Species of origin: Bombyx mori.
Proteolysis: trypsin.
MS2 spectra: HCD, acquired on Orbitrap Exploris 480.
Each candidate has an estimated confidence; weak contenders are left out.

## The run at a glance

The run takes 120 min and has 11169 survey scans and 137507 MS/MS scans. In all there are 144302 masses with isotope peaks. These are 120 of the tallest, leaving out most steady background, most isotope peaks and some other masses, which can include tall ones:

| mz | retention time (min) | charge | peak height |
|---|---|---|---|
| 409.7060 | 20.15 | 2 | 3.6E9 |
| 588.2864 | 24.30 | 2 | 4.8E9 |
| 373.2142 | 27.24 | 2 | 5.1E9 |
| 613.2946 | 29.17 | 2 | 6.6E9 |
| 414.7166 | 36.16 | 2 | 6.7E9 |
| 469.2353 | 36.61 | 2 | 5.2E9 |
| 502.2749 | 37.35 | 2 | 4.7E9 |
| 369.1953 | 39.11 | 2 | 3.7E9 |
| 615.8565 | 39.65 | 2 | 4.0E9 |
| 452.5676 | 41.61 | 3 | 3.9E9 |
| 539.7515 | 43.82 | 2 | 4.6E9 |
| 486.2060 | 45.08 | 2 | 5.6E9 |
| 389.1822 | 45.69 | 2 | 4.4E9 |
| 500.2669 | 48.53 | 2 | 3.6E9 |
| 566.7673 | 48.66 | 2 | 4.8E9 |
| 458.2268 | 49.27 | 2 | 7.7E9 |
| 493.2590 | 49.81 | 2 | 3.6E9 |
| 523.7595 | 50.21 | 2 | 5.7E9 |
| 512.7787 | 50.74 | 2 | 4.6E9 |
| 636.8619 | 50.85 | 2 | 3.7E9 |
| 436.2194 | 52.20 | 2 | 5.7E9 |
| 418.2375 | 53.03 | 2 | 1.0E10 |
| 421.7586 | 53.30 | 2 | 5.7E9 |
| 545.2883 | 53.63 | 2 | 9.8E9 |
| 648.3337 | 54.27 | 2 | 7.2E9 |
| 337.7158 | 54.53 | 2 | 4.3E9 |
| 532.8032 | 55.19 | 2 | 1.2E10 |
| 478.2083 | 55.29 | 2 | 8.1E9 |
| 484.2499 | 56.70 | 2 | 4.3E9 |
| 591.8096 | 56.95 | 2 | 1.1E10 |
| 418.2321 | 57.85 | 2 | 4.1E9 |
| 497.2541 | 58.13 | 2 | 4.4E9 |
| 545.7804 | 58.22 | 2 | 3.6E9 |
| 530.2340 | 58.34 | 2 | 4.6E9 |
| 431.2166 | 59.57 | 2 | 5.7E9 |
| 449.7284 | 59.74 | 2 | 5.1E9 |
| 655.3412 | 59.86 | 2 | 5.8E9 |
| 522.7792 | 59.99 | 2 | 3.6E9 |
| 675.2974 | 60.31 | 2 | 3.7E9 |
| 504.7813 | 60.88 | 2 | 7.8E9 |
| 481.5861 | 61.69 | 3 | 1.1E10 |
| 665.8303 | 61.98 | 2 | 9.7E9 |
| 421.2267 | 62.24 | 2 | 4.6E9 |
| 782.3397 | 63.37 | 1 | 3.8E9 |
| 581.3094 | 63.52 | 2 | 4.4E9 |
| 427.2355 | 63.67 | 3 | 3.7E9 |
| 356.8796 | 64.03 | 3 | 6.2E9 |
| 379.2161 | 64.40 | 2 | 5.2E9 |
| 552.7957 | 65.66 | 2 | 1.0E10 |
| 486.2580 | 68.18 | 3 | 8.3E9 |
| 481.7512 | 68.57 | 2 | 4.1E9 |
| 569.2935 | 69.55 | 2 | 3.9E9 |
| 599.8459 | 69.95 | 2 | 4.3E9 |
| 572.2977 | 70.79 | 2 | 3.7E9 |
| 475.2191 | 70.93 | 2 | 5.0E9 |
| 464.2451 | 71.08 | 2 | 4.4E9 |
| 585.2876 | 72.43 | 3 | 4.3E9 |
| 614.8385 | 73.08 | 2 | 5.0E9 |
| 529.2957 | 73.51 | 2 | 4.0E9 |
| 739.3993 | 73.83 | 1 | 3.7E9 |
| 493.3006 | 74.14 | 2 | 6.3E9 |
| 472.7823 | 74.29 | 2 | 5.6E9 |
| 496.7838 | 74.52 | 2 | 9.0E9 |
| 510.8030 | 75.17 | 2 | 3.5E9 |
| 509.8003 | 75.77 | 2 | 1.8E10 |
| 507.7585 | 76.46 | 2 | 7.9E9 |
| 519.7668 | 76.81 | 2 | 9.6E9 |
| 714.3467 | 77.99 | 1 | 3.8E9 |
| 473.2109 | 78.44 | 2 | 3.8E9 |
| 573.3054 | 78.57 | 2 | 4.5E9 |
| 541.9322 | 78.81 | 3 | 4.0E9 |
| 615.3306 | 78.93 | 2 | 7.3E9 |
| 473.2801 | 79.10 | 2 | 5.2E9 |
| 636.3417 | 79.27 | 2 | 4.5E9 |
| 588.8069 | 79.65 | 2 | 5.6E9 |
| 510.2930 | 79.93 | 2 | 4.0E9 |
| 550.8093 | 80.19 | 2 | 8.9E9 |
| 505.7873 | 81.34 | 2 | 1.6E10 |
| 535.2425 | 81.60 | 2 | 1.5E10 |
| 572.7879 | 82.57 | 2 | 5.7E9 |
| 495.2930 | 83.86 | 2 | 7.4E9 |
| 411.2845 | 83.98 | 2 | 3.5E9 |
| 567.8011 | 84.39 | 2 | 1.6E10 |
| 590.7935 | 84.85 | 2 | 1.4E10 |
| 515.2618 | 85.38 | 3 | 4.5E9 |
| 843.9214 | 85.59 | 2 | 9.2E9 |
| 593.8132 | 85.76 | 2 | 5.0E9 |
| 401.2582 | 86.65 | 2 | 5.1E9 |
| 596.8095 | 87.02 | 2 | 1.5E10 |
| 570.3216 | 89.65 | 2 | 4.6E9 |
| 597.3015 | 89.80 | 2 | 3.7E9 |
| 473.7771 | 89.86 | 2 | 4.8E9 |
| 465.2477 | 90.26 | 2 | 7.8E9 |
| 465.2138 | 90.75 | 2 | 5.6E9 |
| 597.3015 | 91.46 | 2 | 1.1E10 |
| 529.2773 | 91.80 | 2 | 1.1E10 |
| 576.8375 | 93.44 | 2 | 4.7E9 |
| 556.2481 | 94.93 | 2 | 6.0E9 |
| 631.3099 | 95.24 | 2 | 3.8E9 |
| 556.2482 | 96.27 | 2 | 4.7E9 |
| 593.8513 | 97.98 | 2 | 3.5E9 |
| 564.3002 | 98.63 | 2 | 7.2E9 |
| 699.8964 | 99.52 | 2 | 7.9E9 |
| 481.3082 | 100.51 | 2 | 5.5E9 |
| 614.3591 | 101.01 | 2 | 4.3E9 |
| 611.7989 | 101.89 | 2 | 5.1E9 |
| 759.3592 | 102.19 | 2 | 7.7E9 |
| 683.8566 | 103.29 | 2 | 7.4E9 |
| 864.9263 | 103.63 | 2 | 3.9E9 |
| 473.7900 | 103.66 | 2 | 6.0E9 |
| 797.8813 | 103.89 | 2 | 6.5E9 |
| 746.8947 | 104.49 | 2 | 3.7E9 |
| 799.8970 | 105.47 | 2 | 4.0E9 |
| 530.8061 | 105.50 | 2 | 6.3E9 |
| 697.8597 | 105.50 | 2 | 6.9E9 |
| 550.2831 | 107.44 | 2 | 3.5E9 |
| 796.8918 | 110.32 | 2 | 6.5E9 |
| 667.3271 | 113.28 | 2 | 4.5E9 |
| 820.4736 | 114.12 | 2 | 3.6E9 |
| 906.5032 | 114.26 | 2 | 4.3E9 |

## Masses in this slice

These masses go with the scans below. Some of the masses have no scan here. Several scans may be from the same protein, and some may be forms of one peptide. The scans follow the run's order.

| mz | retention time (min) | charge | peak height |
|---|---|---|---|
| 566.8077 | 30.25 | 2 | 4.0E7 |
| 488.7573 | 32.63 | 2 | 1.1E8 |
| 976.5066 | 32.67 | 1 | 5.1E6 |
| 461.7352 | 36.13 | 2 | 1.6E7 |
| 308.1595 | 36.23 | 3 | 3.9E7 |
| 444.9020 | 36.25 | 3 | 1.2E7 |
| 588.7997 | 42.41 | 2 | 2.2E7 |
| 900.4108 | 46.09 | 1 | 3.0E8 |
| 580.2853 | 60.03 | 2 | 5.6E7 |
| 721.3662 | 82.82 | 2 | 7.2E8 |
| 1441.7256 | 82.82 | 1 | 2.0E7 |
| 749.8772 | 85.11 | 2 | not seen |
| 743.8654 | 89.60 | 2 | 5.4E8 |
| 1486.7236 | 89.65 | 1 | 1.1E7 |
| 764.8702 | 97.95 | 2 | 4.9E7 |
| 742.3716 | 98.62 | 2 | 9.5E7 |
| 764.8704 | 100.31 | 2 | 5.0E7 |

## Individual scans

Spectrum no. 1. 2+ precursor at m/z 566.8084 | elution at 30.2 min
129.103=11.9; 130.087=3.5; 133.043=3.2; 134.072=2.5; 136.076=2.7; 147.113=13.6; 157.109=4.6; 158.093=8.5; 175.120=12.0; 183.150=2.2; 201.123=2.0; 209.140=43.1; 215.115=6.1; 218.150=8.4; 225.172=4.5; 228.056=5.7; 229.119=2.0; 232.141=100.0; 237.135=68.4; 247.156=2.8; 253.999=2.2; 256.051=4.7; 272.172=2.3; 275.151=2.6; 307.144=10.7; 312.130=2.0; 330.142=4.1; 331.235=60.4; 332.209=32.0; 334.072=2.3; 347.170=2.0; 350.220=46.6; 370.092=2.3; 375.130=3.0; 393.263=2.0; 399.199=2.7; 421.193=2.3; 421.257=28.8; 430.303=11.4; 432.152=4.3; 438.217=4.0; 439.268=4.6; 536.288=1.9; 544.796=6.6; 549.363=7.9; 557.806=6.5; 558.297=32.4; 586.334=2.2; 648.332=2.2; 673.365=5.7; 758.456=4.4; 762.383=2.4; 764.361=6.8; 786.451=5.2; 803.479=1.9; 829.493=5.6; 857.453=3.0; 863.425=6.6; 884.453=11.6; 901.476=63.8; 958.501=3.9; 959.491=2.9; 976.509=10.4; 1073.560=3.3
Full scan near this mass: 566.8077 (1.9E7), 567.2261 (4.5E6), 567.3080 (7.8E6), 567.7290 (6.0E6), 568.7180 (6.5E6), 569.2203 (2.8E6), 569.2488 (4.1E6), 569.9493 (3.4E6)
Best match: RLTNTSIDGR
Confidence: confident, 99%
Identified fragments: 175.12 y1, 232.14 y2, 347.17 y3, 648.33 y6, 762.38 y7, 863.43 y8, 976.51 y9, 586.33 b5, 673.37 b6, 786.45 b7, 901.48 b8, 958.50 b9, 157.11 y1-H2O, 158.09 y1-NH3, 215.12 y2-NH3, 330.14 y3-NH3, 959.49 y9-NH3, 884.45 b8-NH3, 758.46 a7, 557.81 precursor-H2O 2+, 558.30 precursor-NH3 2+

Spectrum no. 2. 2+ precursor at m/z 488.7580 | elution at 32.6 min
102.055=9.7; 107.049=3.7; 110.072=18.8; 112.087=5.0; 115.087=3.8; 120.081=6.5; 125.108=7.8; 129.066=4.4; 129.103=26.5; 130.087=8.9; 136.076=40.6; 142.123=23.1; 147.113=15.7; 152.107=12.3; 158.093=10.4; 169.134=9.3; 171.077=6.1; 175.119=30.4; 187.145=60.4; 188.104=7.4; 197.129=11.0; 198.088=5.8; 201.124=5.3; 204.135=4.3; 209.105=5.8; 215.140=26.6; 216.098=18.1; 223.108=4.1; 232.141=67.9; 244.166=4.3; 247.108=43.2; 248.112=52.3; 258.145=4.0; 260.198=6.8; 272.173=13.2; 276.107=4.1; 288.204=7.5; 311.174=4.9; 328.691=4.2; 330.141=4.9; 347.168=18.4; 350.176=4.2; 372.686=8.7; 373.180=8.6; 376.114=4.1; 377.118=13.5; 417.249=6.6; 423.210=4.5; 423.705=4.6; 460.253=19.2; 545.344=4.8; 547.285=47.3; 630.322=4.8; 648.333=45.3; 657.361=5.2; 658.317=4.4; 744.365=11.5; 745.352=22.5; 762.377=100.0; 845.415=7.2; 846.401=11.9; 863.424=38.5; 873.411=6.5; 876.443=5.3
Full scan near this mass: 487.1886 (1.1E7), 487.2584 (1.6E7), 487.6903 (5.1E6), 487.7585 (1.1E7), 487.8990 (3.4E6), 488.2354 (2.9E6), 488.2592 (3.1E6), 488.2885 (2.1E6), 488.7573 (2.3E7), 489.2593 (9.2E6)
Compared with scan 1, this peptide measures about 156.10 Da lighter. Recurring here: scan 1's y1, y2, y3, y6, y7 and y8.
Best match: LTNTSIDGR
Confidence: confident, 99%
Identified fragments: 175.12 y1, 232.14 y2, 347.17 y3, 460.25 y4, 547.29 y5, 648.33 y6, 762.38 y7, 863.42 y8, 215.14 b2, 158.09 y1-NH3, 330.14 y3-NH3, 630.32 y6-H2O, 744.37 y7-H2O, 745.35 y7-NH3, 372.69 y7-H2O 2+, 373.18 y7-NH3 2+, 845.42 y8-H2O, 846.40 y8-NH3, 423.21 y8-H2O 2+, 423.71 y8-NH3 2+, 197.13 b2-H2O, 311.17 b3-H2O, 187.15 a2, 188.10 internal-TN-CO, 198.09 internal-TN-H2O, 201.12 internal-SI, 216.10 internal-TN, 112.09 immonium R-NH3

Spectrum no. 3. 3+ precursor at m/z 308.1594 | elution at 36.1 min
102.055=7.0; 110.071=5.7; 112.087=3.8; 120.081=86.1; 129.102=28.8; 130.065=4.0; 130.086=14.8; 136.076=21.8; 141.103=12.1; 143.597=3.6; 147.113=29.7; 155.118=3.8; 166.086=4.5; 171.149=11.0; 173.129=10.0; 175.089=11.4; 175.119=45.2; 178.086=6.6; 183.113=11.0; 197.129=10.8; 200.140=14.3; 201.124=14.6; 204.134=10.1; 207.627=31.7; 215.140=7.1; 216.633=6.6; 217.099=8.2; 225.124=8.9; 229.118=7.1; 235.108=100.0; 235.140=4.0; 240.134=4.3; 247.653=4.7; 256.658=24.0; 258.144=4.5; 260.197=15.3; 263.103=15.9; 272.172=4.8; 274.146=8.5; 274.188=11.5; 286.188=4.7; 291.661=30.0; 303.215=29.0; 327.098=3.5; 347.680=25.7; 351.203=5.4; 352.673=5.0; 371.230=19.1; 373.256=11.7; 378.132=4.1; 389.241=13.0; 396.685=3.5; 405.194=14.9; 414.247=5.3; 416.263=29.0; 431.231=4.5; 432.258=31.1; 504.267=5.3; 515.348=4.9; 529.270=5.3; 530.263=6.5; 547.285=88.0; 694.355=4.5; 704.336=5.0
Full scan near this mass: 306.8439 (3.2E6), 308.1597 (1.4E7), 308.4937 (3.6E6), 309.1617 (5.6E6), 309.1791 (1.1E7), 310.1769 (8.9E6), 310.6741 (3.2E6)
Best match: LDFDEKR
Confidence: confident, 99%
Identified fragments: 175.12 y1, 303.22 y2, 432.26 y3, 216.63 y3 2+, 547.29 y4, 274.15 y4 2+, 694.36 y5, 347.68 y5 2+, 405.19 y6 2+, 229.12 b2, 286.19 y2-NH3, 143.60 y2-NH3 2+, 414.25 y3-H2O, 207.63 y3-H2O 2+, 529.27 y4-H2O, 530.26 y4-NH3, 396.69 y6-NH3 2+, 201.12 a2, 235.11 internal-DF-CO, 240.13 internal-EK-H2O, 258.14 internal-EK, 263.10 internal-DF, 378.13 internal-DFD, 102.06 immonium E, 112.09 immonium R-NH3, 120.08 immonium F

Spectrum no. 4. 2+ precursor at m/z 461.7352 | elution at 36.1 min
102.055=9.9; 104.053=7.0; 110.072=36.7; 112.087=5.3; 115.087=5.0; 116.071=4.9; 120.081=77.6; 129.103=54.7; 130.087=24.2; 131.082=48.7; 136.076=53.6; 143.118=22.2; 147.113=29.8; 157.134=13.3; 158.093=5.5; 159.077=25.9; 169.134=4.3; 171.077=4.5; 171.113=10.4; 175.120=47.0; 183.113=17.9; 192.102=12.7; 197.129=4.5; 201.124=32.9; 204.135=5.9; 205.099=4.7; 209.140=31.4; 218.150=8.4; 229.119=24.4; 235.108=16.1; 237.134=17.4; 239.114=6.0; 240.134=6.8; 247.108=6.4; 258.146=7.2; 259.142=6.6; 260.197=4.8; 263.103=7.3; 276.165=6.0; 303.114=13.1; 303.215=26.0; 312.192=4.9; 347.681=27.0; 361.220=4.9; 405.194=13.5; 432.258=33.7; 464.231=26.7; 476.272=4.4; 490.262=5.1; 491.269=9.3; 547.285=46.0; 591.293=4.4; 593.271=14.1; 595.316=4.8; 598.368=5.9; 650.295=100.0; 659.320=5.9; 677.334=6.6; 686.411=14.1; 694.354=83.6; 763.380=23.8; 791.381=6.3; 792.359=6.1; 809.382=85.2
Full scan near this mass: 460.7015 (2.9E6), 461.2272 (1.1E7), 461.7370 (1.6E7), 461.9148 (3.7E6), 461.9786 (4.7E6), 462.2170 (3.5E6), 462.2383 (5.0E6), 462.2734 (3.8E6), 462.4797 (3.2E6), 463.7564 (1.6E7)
The same neutral mass as scan 3, in a different charge state and at about the same time. Shared peaks include scan 3's b2, y1, y2, y3, y4, y5, y5 2+ and y6 2+.
Best match: LDFDEKR
Confidence: confident, 99%
Identified fragments: 175.12 y1, 303.22 y2, 432.26 y3, 547.29 y4, 694.35 y5, 347.68 y5 2+, 809.38 y6, 405.19 y6 2+, 229.12 b2, 158.09 y1-NH3, 677.33 y5-NH3, 792.36 y6-NH3, 201.12 a2, 235.11 internal-DF-CO, 240.13 internal-EK-H2O, 258.15 internal-EK, 263.10 internal-DF, 102.06 immonium E, 112.09 immonium R-NH3, 120.08 immonium F

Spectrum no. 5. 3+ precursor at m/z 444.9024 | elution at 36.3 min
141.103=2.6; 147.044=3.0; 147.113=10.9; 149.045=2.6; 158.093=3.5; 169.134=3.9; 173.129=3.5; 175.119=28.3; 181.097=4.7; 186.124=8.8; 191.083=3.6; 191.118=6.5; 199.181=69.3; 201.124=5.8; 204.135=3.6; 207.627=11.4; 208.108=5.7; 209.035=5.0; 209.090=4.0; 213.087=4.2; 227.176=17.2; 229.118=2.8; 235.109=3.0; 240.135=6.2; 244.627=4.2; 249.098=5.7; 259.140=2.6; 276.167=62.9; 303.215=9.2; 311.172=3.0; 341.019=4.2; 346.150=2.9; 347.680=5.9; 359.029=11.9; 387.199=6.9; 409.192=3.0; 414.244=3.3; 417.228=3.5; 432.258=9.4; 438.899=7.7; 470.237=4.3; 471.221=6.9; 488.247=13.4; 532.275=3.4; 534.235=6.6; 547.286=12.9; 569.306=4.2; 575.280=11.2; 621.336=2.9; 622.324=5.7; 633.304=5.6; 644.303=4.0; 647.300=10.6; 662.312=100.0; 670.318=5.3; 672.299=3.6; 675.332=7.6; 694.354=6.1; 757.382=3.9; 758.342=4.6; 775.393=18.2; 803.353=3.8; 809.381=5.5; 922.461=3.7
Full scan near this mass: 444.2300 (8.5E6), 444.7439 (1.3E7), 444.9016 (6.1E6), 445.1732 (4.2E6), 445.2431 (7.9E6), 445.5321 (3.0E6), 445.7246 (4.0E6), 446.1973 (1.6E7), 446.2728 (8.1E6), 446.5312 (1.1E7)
Relative to scan 3, this peptide measures about 410.23 Da heavier. The peaks in common include that scan's y1, y2, y3, y4, y5 and y5 2+.
Best match: QPGKLDFDEKR
Confidence: confident, 99%
Identified fragments: 175.12 y1, 303.22 y2, 432.26 y3, 547.29 y4, 694.35 y5, 347.68 y5 2+, 809.38 y6, 922.46 y7, 158.09 y1-NH3, 414.24 y3-H2O, 207.63 y3-H2O 2+, 208.11 b2-H2O, 209.09 b2-NH3, 621.34 b6-H2O, 622.32 b6-NH3, 311.17 b6-H2O 2+, 438.90 precursor-H2O 3+
Probably mixed in: LLSSPDTR [z=2] - 227.18 b2, 276.17 y2, 488.25 y4, 575.28 y5, 662.31 y6, 775.39 y7

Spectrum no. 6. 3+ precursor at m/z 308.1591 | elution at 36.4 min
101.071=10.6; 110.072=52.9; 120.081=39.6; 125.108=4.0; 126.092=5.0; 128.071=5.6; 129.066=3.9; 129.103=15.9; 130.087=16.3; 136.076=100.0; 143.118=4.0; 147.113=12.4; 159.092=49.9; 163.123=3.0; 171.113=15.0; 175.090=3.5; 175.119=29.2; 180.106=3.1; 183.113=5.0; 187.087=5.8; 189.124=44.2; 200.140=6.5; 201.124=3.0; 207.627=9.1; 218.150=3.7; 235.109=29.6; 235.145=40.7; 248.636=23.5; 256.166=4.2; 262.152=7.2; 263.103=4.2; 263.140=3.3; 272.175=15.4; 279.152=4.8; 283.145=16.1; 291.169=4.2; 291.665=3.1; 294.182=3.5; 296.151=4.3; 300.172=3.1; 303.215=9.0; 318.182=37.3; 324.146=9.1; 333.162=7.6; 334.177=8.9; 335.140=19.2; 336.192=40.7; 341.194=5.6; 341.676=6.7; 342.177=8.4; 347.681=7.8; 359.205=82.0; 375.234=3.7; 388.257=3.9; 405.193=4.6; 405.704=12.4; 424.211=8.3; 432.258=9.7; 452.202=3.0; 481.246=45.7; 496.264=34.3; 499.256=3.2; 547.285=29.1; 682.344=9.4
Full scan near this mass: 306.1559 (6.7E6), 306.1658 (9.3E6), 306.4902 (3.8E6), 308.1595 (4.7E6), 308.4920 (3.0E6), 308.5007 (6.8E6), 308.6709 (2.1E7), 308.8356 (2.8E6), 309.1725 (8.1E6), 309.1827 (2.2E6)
Same neutral mass as scan 4, at another charge and at about the same time. Shared peaks include that scan's y1, y2, y3, y4, y5 2+ and y6 2+.
Best match: LDFDEKR
Confidence: probable, 90%
Identified fragments: 175.12 y1, 303.22 y2, 432.26 y3, 547.29 y4, 347.68 y5 2+, 405.19 y6 2+, 207.63 y3-H2O 2+, 201.12 a2, 120.08 immonium F

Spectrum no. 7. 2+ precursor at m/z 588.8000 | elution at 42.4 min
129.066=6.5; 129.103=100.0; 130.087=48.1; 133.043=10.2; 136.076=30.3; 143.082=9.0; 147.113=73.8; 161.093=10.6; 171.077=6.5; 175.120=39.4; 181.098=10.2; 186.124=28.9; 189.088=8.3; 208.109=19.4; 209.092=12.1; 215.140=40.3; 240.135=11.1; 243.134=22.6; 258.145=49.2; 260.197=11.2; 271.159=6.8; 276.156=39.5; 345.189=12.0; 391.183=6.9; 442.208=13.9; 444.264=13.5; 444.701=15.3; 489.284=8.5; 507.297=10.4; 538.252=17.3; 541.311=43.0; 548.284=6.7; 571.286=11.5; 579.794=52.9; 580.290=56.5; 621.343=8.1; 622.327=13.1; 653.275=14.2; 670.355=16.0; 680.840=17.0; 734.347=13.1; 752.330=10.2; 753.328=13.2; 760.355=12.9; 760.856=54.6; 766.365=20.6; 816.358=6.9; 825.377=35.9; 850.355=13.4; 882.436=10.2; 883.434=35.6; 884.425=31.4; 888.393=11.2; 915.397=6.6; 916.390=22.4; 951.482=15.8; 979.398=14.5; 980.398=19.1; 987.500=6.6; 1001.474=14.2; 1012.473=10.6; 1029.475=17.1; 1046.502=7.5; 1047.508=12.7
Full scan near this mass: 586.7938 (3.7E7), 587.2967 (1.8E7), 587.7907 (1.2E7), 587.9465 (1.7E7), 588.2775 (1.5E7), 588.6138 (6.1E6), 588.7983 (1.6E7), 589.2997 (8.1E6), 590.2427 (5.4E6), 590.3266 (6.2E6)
Compared with scan 5, this peptide measures about 156.10 Da lighter. Moved by the same mass: that scan's y2 to 147.11 (y1 here), y3 to 276.16 (y2 here), y4 to 391.18 (y3 here), y5 to 538.25 (y4 here), y6 to 653.28 (y5 here).
Best match: QPGKLDFDEK
Confidence: confident, 99%
Identified fragments: 147.11 y1, 276.16 y2, 391.18 y3, 538.25 y4, 653.28 y5, 766.37 y6, 951.48 y8, 129.10 y1-H2O, 130.09 y1-NH3, 258.15 y2-H2O, 208.11 b2-H2O, 209.09 b2-NH3, 507.30 b5-NH3, 621.34 b6-H2O, 622.33 b6-NH3, 883.43 b8-H2O, 884.43 b8-NH3, 1012.47 b9-H2O, 579.79 precursor-H2O 2+, 580.29 precursor-NH3 2+

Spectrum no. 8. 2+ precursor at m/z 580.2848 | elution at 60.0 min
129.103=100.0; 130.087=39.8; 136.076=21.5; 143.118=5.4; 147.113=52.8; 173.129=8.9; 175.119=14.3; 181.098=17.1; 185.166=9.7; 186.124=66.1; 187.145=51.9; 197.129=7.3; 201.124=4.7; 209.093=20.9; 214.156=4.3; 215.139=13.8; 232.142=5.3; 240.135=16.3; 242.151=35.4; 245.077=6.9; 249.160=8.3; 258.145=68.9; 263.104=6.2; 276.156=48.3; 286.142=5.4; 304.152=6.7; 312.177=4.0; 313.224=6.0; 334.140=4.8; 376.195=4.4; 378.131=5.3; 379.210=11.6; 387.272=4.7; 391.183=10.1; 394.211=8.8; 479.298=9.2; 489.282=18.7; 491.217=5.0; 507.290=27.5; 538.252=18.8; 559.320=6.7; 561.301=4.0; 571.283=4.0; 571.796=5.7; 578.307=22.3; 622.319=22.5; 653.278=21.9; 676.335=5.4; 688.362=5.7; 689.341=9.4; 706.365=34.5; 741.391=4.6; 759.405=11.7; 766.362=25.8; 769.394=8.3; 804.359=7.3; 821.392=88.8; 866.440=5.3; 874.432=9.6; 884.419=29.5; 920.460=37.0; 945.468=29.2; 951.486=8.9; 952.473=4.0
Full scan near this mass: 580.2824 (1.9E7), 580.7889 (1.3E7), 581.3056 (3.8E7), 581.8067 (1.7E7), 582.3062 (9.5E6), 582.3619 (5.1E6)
Compared with scan 7, the neutral mass is about 17.03 Da lighter. Recurring here: that scan's y1, y2, y3, y4, y5, y6 and y8.
Best match: [-17.0265]-QPGKLDFDEK
Confidence: confident, 99%
Identified fragments: 147.11 y1, 276.16 y2, 391.18 y3, 538.25 y4, 653.28 y5, 766.36 y6, 951.49 y8, 209.09 b2, 394.21 b4, 507.29 b5, 622.32 b6, 769.39 b7, 884.42 b8, 129.10 y1-H2O, 130.09 y1-NH3, 258.15 y2-H2O, 376.20 b4-H2O, 489.28 b5-H2O, 181.10 a2, 479.30 a5, 741.39 a7, 571.28 precursor-H2O 2+, 378.13 internal-DFD, 491.22 internal-LDFD

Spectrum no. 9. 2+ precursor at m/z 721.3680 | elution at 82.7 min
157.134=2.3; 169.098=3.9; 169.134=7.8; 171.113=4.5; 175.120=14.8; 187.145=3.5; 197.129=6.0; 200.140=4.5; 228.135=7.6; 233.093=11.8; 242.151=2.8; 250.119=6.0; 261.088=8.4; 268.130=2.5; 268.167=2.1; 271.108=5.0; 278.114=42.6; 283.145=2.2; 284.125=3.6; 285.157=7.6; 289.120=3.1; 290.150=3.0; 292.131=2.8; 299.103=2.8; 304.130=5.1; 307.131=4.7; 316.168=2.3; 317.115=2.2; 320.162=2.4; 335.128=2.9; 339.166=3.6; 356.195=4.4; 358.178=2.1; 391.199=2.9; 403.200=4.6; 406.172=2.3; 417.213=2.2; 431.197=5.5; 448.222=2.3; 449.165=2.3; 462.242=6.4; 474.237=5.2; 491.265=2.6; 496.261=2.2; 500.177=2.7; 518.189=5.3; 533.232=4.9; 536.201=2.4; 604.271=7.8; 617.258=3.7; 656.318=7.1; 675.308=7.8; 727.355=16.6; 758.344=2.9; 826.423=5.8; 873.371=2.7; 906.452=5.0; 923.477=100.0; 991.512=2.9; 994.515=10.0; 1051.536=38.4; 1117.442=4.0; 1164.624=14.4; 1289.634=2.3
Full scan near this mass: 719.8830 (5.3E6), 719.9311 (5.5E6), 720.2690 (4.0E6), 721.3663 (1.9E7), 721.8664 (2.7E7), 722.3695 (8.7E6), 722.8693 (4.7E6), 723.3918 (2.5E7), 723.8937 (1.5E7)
Best match: YNLGAPVAGNFYR
Confidence: confident, 99%
Identified fragments: 175.12 y1, 656.32 y5, 727.36 y6, 826.42 y7, 923.48 y8, 462.24 y8 2+, 994.52 y9, 1051.54 y10, 1164.62 y11, 278.11 b2, 391.20 b3, 448.22 b4, 906.45 y8-NH3, 261.09 b2-NH3, 431.20 b4-NH3, 250.12 a2, 169.10 internal-AP, 169.13 internal-PV-CO, 171.11 internal-LG, 197.13 internal-PV, 200.14 internal-NL-CO, 228.14 internal-NL, 242.15 internal-LGA, 268.17 internal-APV, 285.16 internal-NLG, 356.20 internal-NLGA

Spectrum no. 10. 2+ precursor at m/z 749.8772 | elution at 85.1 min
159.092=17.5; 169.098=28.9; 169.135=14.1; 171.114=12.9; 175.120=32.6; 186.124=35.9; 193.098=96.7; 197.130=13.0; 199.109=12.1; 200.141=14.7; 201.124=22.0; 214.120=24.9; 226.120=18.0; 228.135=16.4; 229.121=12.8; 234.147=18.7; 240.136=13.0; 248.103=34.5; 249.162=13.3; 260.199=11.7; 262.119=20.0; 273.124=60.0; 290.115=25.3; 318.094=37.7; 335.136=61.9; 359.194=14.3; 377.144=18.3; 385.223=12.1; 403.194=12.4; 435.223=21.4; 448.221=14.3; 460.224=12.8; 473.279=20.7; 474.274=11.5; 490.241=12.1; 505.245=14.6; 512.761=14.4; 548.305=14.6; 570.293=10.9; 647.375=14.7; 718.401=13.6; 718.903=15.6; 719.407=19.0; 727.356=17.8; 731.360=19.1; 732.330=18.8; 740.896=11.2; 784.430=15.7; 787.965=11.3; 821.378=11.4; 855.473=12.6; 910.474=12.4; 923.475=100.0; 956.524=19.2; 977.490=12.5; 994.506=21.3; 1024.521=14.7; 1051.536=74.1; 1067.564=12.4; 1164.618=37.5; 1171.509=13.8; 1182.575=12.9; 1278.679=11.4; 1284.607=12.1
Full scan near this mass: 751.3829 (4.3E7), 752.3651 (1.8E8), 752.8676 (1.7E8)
Against scan 9, this peptide measures about 57.02 Da heavier. The peaks in common include scan 9's y1, y6, y8, y9, y10 and y11. Moved by the same mass: that scan's b2 to 335.14, b3 to 448.22, b4 to 505.25.
Best match: [+57.0215]-YNLGAPVAGNFYR
Confidence: likely, 70%
Identified fragments: 175.12 y1, 727.36 y6, 923.48 y8, 994.51 y9, 1051.54 y10, 1164.62 y11, 335.14 b2, 448.22 b3, 505.25 b4, 977.49 y9-NH3, 193.10 a1, 226.12 internal-GAP, 228.14 internal-VAG

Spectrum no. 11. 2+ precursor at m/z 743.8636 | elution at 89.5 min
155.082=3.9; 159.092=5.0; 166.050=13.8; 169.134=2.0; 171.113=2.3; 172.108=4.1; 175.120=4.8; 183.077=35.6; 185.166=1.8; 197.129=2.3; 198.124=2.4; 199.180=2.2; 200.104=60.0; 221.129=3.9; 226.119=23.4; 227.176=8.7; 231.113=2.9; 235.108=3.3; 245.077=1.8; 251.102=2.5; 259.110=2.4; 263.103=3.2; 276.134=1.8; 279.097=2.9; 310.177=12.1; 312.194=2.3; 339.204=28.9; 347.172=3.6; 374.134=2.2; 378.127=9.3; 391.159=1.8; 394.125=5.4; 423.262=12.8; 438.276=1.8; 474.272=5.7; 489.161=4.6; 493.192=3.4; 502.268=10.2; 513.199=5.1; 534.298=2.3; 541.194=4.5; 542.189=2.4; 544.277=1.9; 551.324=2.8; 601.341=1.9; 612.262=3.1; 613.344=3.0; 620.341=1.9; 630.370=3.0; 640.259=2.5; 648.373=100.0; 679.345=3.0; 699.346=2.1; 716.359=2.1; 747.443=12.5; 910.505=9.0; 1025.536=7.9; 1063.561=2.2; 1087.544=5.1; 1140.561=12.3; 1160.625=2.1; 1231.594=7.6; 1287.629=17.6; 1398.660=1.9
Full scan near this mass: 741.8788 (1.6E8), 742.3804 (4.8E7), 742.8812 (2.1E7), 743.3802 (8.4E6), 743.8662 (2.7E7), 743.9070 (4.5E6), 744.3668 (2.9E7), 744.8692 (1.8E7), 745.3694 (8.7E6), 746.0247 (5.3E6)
Best match: AQFDDYVPQLYK
Confidence: confident, 99%
Identified fragments: 310.18 y2, 423.26 y3, 551.32 y4, 648.37 y5, 747.44 y6, 910.51 y7, 1025.54 y8, 1140.56 y9, 1287.63 y10, 200.10 b2, 347.17 b3, 534.30 y4-NH3, 1398.66 y11-NH3, 699.35 y11-H2O 2+, 183.08 b2-NH3, 172.11 a2, 169.13 internal-VP-CO, 197.13 internal-VP, 198.12 internal-PQ-CO, 226.12 internal-PQ, 235.11 internal-FD-CO, 251.10 internal-DY-CO, 263.10 internal-FD, 276.13 internal-QF, 279.10 internal-DY, 339.20 internal-PQL, 391.16 internal-QFD, 394.13 internal-DDY, 438.28 internal-VPQL, 493.19 internal-DDYV, 502.27 internal-PQLY, 541.19 internal-FDDY

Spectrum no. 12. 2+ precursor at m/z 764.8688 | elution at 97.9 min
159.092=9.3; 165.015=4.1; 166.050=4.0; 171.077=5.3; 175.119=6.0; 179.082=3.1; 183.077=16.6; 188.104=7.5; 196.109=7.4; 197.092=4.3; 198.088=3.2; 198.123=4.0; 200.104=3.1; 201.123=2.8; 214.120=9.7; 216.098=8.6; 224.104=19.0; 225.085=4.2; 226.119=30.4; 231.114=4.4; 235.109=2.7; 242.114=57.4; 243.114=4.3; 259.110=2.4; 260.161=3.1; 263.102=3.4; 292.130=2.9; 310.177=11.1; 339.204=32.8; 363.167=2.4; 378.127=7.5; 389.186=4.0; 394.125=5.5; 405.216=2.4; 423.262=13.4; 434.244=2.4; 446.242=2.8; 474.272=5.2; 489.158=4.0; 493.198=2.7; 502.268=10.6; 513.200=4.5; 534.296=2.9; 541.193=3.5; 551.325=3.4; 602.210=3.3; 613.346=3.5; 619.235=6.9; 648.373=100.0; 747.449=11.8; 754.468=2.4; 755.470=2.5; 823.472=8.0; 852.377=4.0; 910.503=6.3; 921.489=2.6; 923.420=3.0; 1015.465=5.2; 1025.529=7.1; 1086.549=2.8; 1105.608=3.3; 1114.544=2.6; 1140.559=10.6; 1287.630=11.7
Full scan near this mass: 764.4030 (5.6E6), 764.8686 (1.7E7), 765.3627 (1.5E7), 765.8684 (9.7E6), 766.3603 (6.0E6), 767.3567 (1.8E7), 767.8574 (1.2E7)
Compared with scan 11, the neutral mass is about 42.01 Da heavier. The peaks in common include scan 11's y3, y4, y5, y6, y7, y8, y9 and y10. Moved by the same mass: scan 11's b2 to 242.11, b3 to 389.19.
Best match: [+42.0106]-AQFDDYVPQLYK
Confidence: probable, 85%
Identified fragments: 310.18 y2, 423.26 y3, 551.33 y4, 648.37 y5, 747.45 y6, 910.50 y7, 1025.53 y8, 1140.56 y9, 1287.63 y10, 242.11 b2, 389.19 b3, 619.24 b5, 534.30 y4-NH3, 224.10 b2-H2O, 225.09 b2-NH3, 602.21 b5-NH3, 214.12 a2, 198.12 internal-PQ-CO, 226.12 internal-PQ, 235.11 internal-FD-CO, 263.10 internal-FD, 339.20 internal-PQL, 394.13 internal-DDY, 405.22 internal-QLY, 493.20 internal-DDYV, 502.27 internal-PQLY, 541.19 internal-FDDY

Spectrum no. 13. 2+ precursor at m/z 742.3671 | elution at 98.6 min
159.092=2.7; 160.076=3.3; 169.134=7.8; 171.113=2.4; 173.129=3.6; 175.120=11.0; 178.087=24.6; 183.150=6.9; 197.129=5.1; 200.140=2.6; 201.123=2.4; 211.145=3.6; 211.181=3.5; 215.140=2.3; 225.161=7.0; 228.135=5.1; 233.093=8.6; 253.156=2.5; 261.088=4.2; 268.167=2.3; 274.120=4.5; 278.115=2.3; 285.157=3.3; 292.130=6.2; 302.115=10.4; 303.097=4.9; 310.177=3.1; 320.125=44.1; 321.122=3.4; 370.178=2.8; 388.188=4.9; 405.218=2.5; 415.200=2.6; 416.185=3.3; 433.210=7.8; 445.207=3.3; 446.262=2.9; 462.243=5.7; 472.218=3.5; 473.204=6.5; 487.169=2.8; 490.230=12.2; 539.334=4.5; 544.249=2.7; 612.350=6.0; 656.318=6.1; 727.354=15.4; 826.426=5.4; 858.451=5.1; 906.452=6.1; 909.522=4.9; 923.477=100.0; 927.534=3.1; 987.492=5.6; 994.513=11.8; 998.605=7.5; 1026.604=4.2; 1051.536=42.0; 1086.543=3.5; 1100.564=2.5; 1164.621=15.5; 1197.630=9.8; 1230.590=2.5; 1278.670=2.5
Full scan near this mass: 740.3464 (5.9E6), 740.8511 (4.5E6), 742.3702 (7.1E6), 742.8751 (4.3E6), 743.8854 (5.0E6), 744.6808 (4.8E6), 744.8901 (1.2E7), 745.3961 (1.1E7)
Against scan 9, this peptide measures about 42.00 Da heavier. Recurring here: scan 9's y5, y6, y7, y8, y8 2+, y9, y10 and y11. Moved by the same mass: scan 9's b4 to 490.23.
Best match: [+42.0106]-YNLGAPVAGNFYR
Confidence: possible, 55%
Identified fragments: 175.12 y1, 656.32 y5, 727.35 y6, 826.43 y7, 923.48 y8, 462.24 y8 2+, 994.51 y9, 1051.54 y10, 1164.62 y11, 1278.67 y12, 320.13 b2, 433.21 b3, 490.23 b4, 906.45 y8-NH3, 302.12 b2-H2O, 303.10 b2-NH3, 415.20 b3-H2O, 416.19 b3-NH3, 472.22 b4-H2O, 473.20 b4-NH3, 178.09 a1, 292.13 a2, 405.22 a3, 169.13 internal-PV-CO, 171.11 internal-LG, 197.13 internal-PV, 200.14 internal-NL-CO, 228.14 internal-NL, 268.17 internal-APV, 285.16 internal-NLG

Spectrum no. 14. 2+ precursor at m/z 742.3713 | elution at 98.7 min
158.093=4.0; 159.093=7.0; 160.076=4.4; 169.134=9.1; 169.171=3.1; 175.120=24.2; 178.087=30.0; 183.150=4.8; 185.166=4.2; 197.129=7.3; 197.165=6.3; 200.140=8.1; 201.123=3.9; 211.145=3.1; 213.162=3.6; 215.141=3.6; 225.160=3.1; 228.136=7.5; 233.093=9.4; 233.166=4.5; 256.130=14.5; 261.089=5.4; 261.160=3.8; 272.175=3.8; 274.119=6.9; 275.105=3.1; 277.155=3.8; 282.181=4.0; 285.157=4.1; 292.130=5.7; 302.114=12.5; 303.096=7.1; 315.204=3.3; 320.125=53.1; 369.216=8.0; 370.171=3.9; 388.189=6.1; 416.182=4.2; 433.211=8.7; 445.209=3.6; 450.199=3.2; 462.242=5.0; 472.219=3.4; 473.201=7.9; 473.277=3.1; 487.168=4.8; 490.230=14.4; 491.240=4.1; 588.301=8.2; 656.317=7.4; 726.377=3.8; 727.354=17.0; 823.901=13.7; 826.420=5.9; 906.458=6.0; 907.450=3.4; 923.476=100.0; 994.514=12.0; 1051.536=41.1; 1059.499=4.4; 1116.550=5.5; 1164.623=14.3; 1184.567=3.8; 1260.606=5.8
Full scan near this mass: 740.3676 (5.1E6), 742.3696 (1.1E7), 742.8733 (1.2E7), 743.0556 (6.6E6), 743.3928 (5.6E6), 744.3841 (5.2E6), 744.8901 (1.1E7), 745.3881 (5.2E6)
Compared with scan 9, the neutral mass is about 42.01 Da heavier. The peaks in common include that scan's y5, y6, y7, y8, y8 2+, y9, y10 and y11. Moved by the same mass: scan 9's b2 to 320.13, b3 to 433.21, b4 to 490.23.
Best match: [+42.0106]-YNLGAPVAGNFYR
Confidence: likely, 70%
Identified fragments: 175.12 y1, 656.32 y5, 727.35 y6, 826.42 y7, 923.48 y8, 462.24 y8 2+, 994.51 y9, 1051.54 y10, 1164.62 y11, 320.13 b2, 433.21 b3, 490.23 b4, 158.09 y1-NH3, 906.46 y8-NH3, 302.11 b2-H2O, 303.10 b2-NH3, 416.18 b3-NH3, 472.22 b4-H2O, 473.20 b4-NH3, 178.09 a1, 292.13 a2, 169.13 internal-PV-CO, 197.13 internal-PV, 200.14 internal-NL-CO, 228.14 internal-NL, 285.16 internal-NLG

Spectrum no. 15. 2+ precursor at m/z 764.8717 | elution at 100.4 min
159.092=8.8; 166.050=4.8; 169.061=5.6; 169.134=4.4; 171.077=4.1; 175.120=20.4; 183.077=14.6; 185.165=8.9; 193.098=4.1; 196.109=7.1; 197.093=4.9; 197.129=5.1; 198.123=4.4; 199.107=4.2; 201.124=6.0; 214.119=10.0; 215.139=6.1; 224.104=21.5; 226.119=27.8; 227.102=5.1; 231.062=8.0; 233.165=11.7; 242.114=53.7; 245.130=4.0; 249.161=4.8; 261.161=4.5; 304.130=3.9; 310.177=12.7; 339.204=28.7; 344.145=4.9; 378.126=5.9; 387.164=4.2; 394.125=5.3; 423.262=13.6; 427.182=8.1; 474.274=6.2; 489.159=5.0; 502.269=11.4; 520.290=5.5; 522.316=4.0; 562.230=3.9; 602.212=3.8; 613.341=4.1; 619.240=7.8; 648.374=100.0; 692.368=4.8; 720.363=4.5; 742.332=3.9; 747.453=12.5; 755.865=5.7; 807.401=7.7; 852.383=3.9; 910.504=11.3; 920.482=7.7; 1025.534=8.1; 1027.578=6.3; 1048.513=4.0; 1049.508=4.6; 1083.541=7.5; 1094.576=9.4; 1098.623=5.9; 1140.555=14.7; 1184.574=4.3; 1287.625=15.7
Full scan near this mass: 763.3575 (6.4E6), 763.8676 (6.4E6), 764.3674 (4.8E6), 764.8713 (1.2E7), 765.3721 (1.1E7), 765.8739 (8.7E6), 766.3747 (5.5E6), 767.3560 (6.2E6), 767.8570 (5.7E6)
The same precursor as scan 12, but 3 min later. The peaks in common include that scan's b5, y2, y3, y5, y7, y8, y9 and y10.
Best match: [+42.0106]-AQFDDYVPQLYK
Confidence: probable, 85%
Identified fragments: 310.18 y2, 423.26 y3, 648.37 y5, 910.50 y7, 1025.53 y8, 1140.56 y9, 1287.63 y10, 242.11 b2, 619.24 b5, 224.10 b2-H2O, 602.21 b5-NH3, 214.12 a2, 755.87 precursor-H2O 2+, 169.13 internal-VP-CO, 197.13 internal-VP, 198.12 internal-PQ-CO, 226.12 internal-PQ, 231.06 internal-DD, 339.20 internal-PQL, 394.13 internal-DDY, 502.27 internal-PQLY

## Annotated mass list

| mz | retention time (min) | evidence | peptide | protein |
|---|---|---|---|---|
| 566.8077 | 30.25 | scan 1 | RLTNTSIDGR | Uncharacterized protein (A0A8R2AF86) |
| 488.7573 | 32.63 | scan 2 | LTNTSIDGR | Uncharacterized protein (A0A8R2AF86) |
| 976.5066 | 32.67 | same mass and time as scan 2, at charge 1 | LTNTSIDGR | Uncharacterized protein (A0A8R2AF86) |
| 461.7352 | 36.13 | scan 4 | LDFDEKR | Uncharacterized protein (A0A8R2AF86) |
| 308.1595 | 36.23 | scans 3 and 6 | LDFDEKR | Uncharacterized protein (A0A8R2AF86) |
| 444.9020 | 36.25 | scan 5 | QPGKLDFDEKR | Uncharacterized protein (A0A8R2AF86) |
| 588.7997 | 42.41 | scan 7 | QPGKLDFDEK | Uncharacterized protein (A0A8R2AF86) |
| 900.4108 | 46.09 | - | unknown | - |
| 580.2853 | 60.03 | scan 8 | [-17.0265]-QPGKLDFDEK | Uncharacterized protein (A0A8R2AF86) |
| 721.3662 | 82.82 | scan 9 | YNLGAPVAGNFYR | Uncharacterized protein (A0A8R2AF86) |
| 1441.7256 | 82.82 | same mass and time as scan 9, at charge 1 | YNLGAPVAGNFYR | Uncharacterized protein (A0A8R2AF86) |
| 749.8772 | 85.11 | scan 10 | [+57.0215]-YNLGAPVAGNFYR (uncertain) | Uncharacterized protein (A0A8R2AF86), if the peptide is right |
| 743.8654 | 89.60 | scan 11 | AQFDDYVPQLYK | Uncharacterized protein (A0A8R2AF86) |
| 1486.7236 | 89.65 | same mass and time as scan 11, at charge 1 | AQFDDYVPQLYK | Uncharacterized protein (A0A8R2AF86) |
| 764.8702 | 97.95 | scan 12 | [+42.0106]-AQFDDYVPQLYK | Uncharacterized protein (A0A8R2AF86) |
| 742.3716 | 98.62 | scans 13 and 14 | [+42.0106]-YNLGAPVAGNFYR (uncertain) | Uncharacterized protein (A0A8R2AF86), if the peptide is right |
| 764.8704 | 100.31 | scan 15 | [+42.0106]-AQFDDYVPQLYK | Uncharacterized protein (A0A8R2AF86) |

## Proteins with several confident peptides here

- Scans 1, 2, 3, 4, 5, 6, 7, 8, 9, 11, 12 and 15: 7 peptides of Uncharacterized protein (101745703, A0A8R2AF86). These scans cover residues 126-145 and 157-181 of its 185 residues. Scans 10, 13 and 14 may belong here too.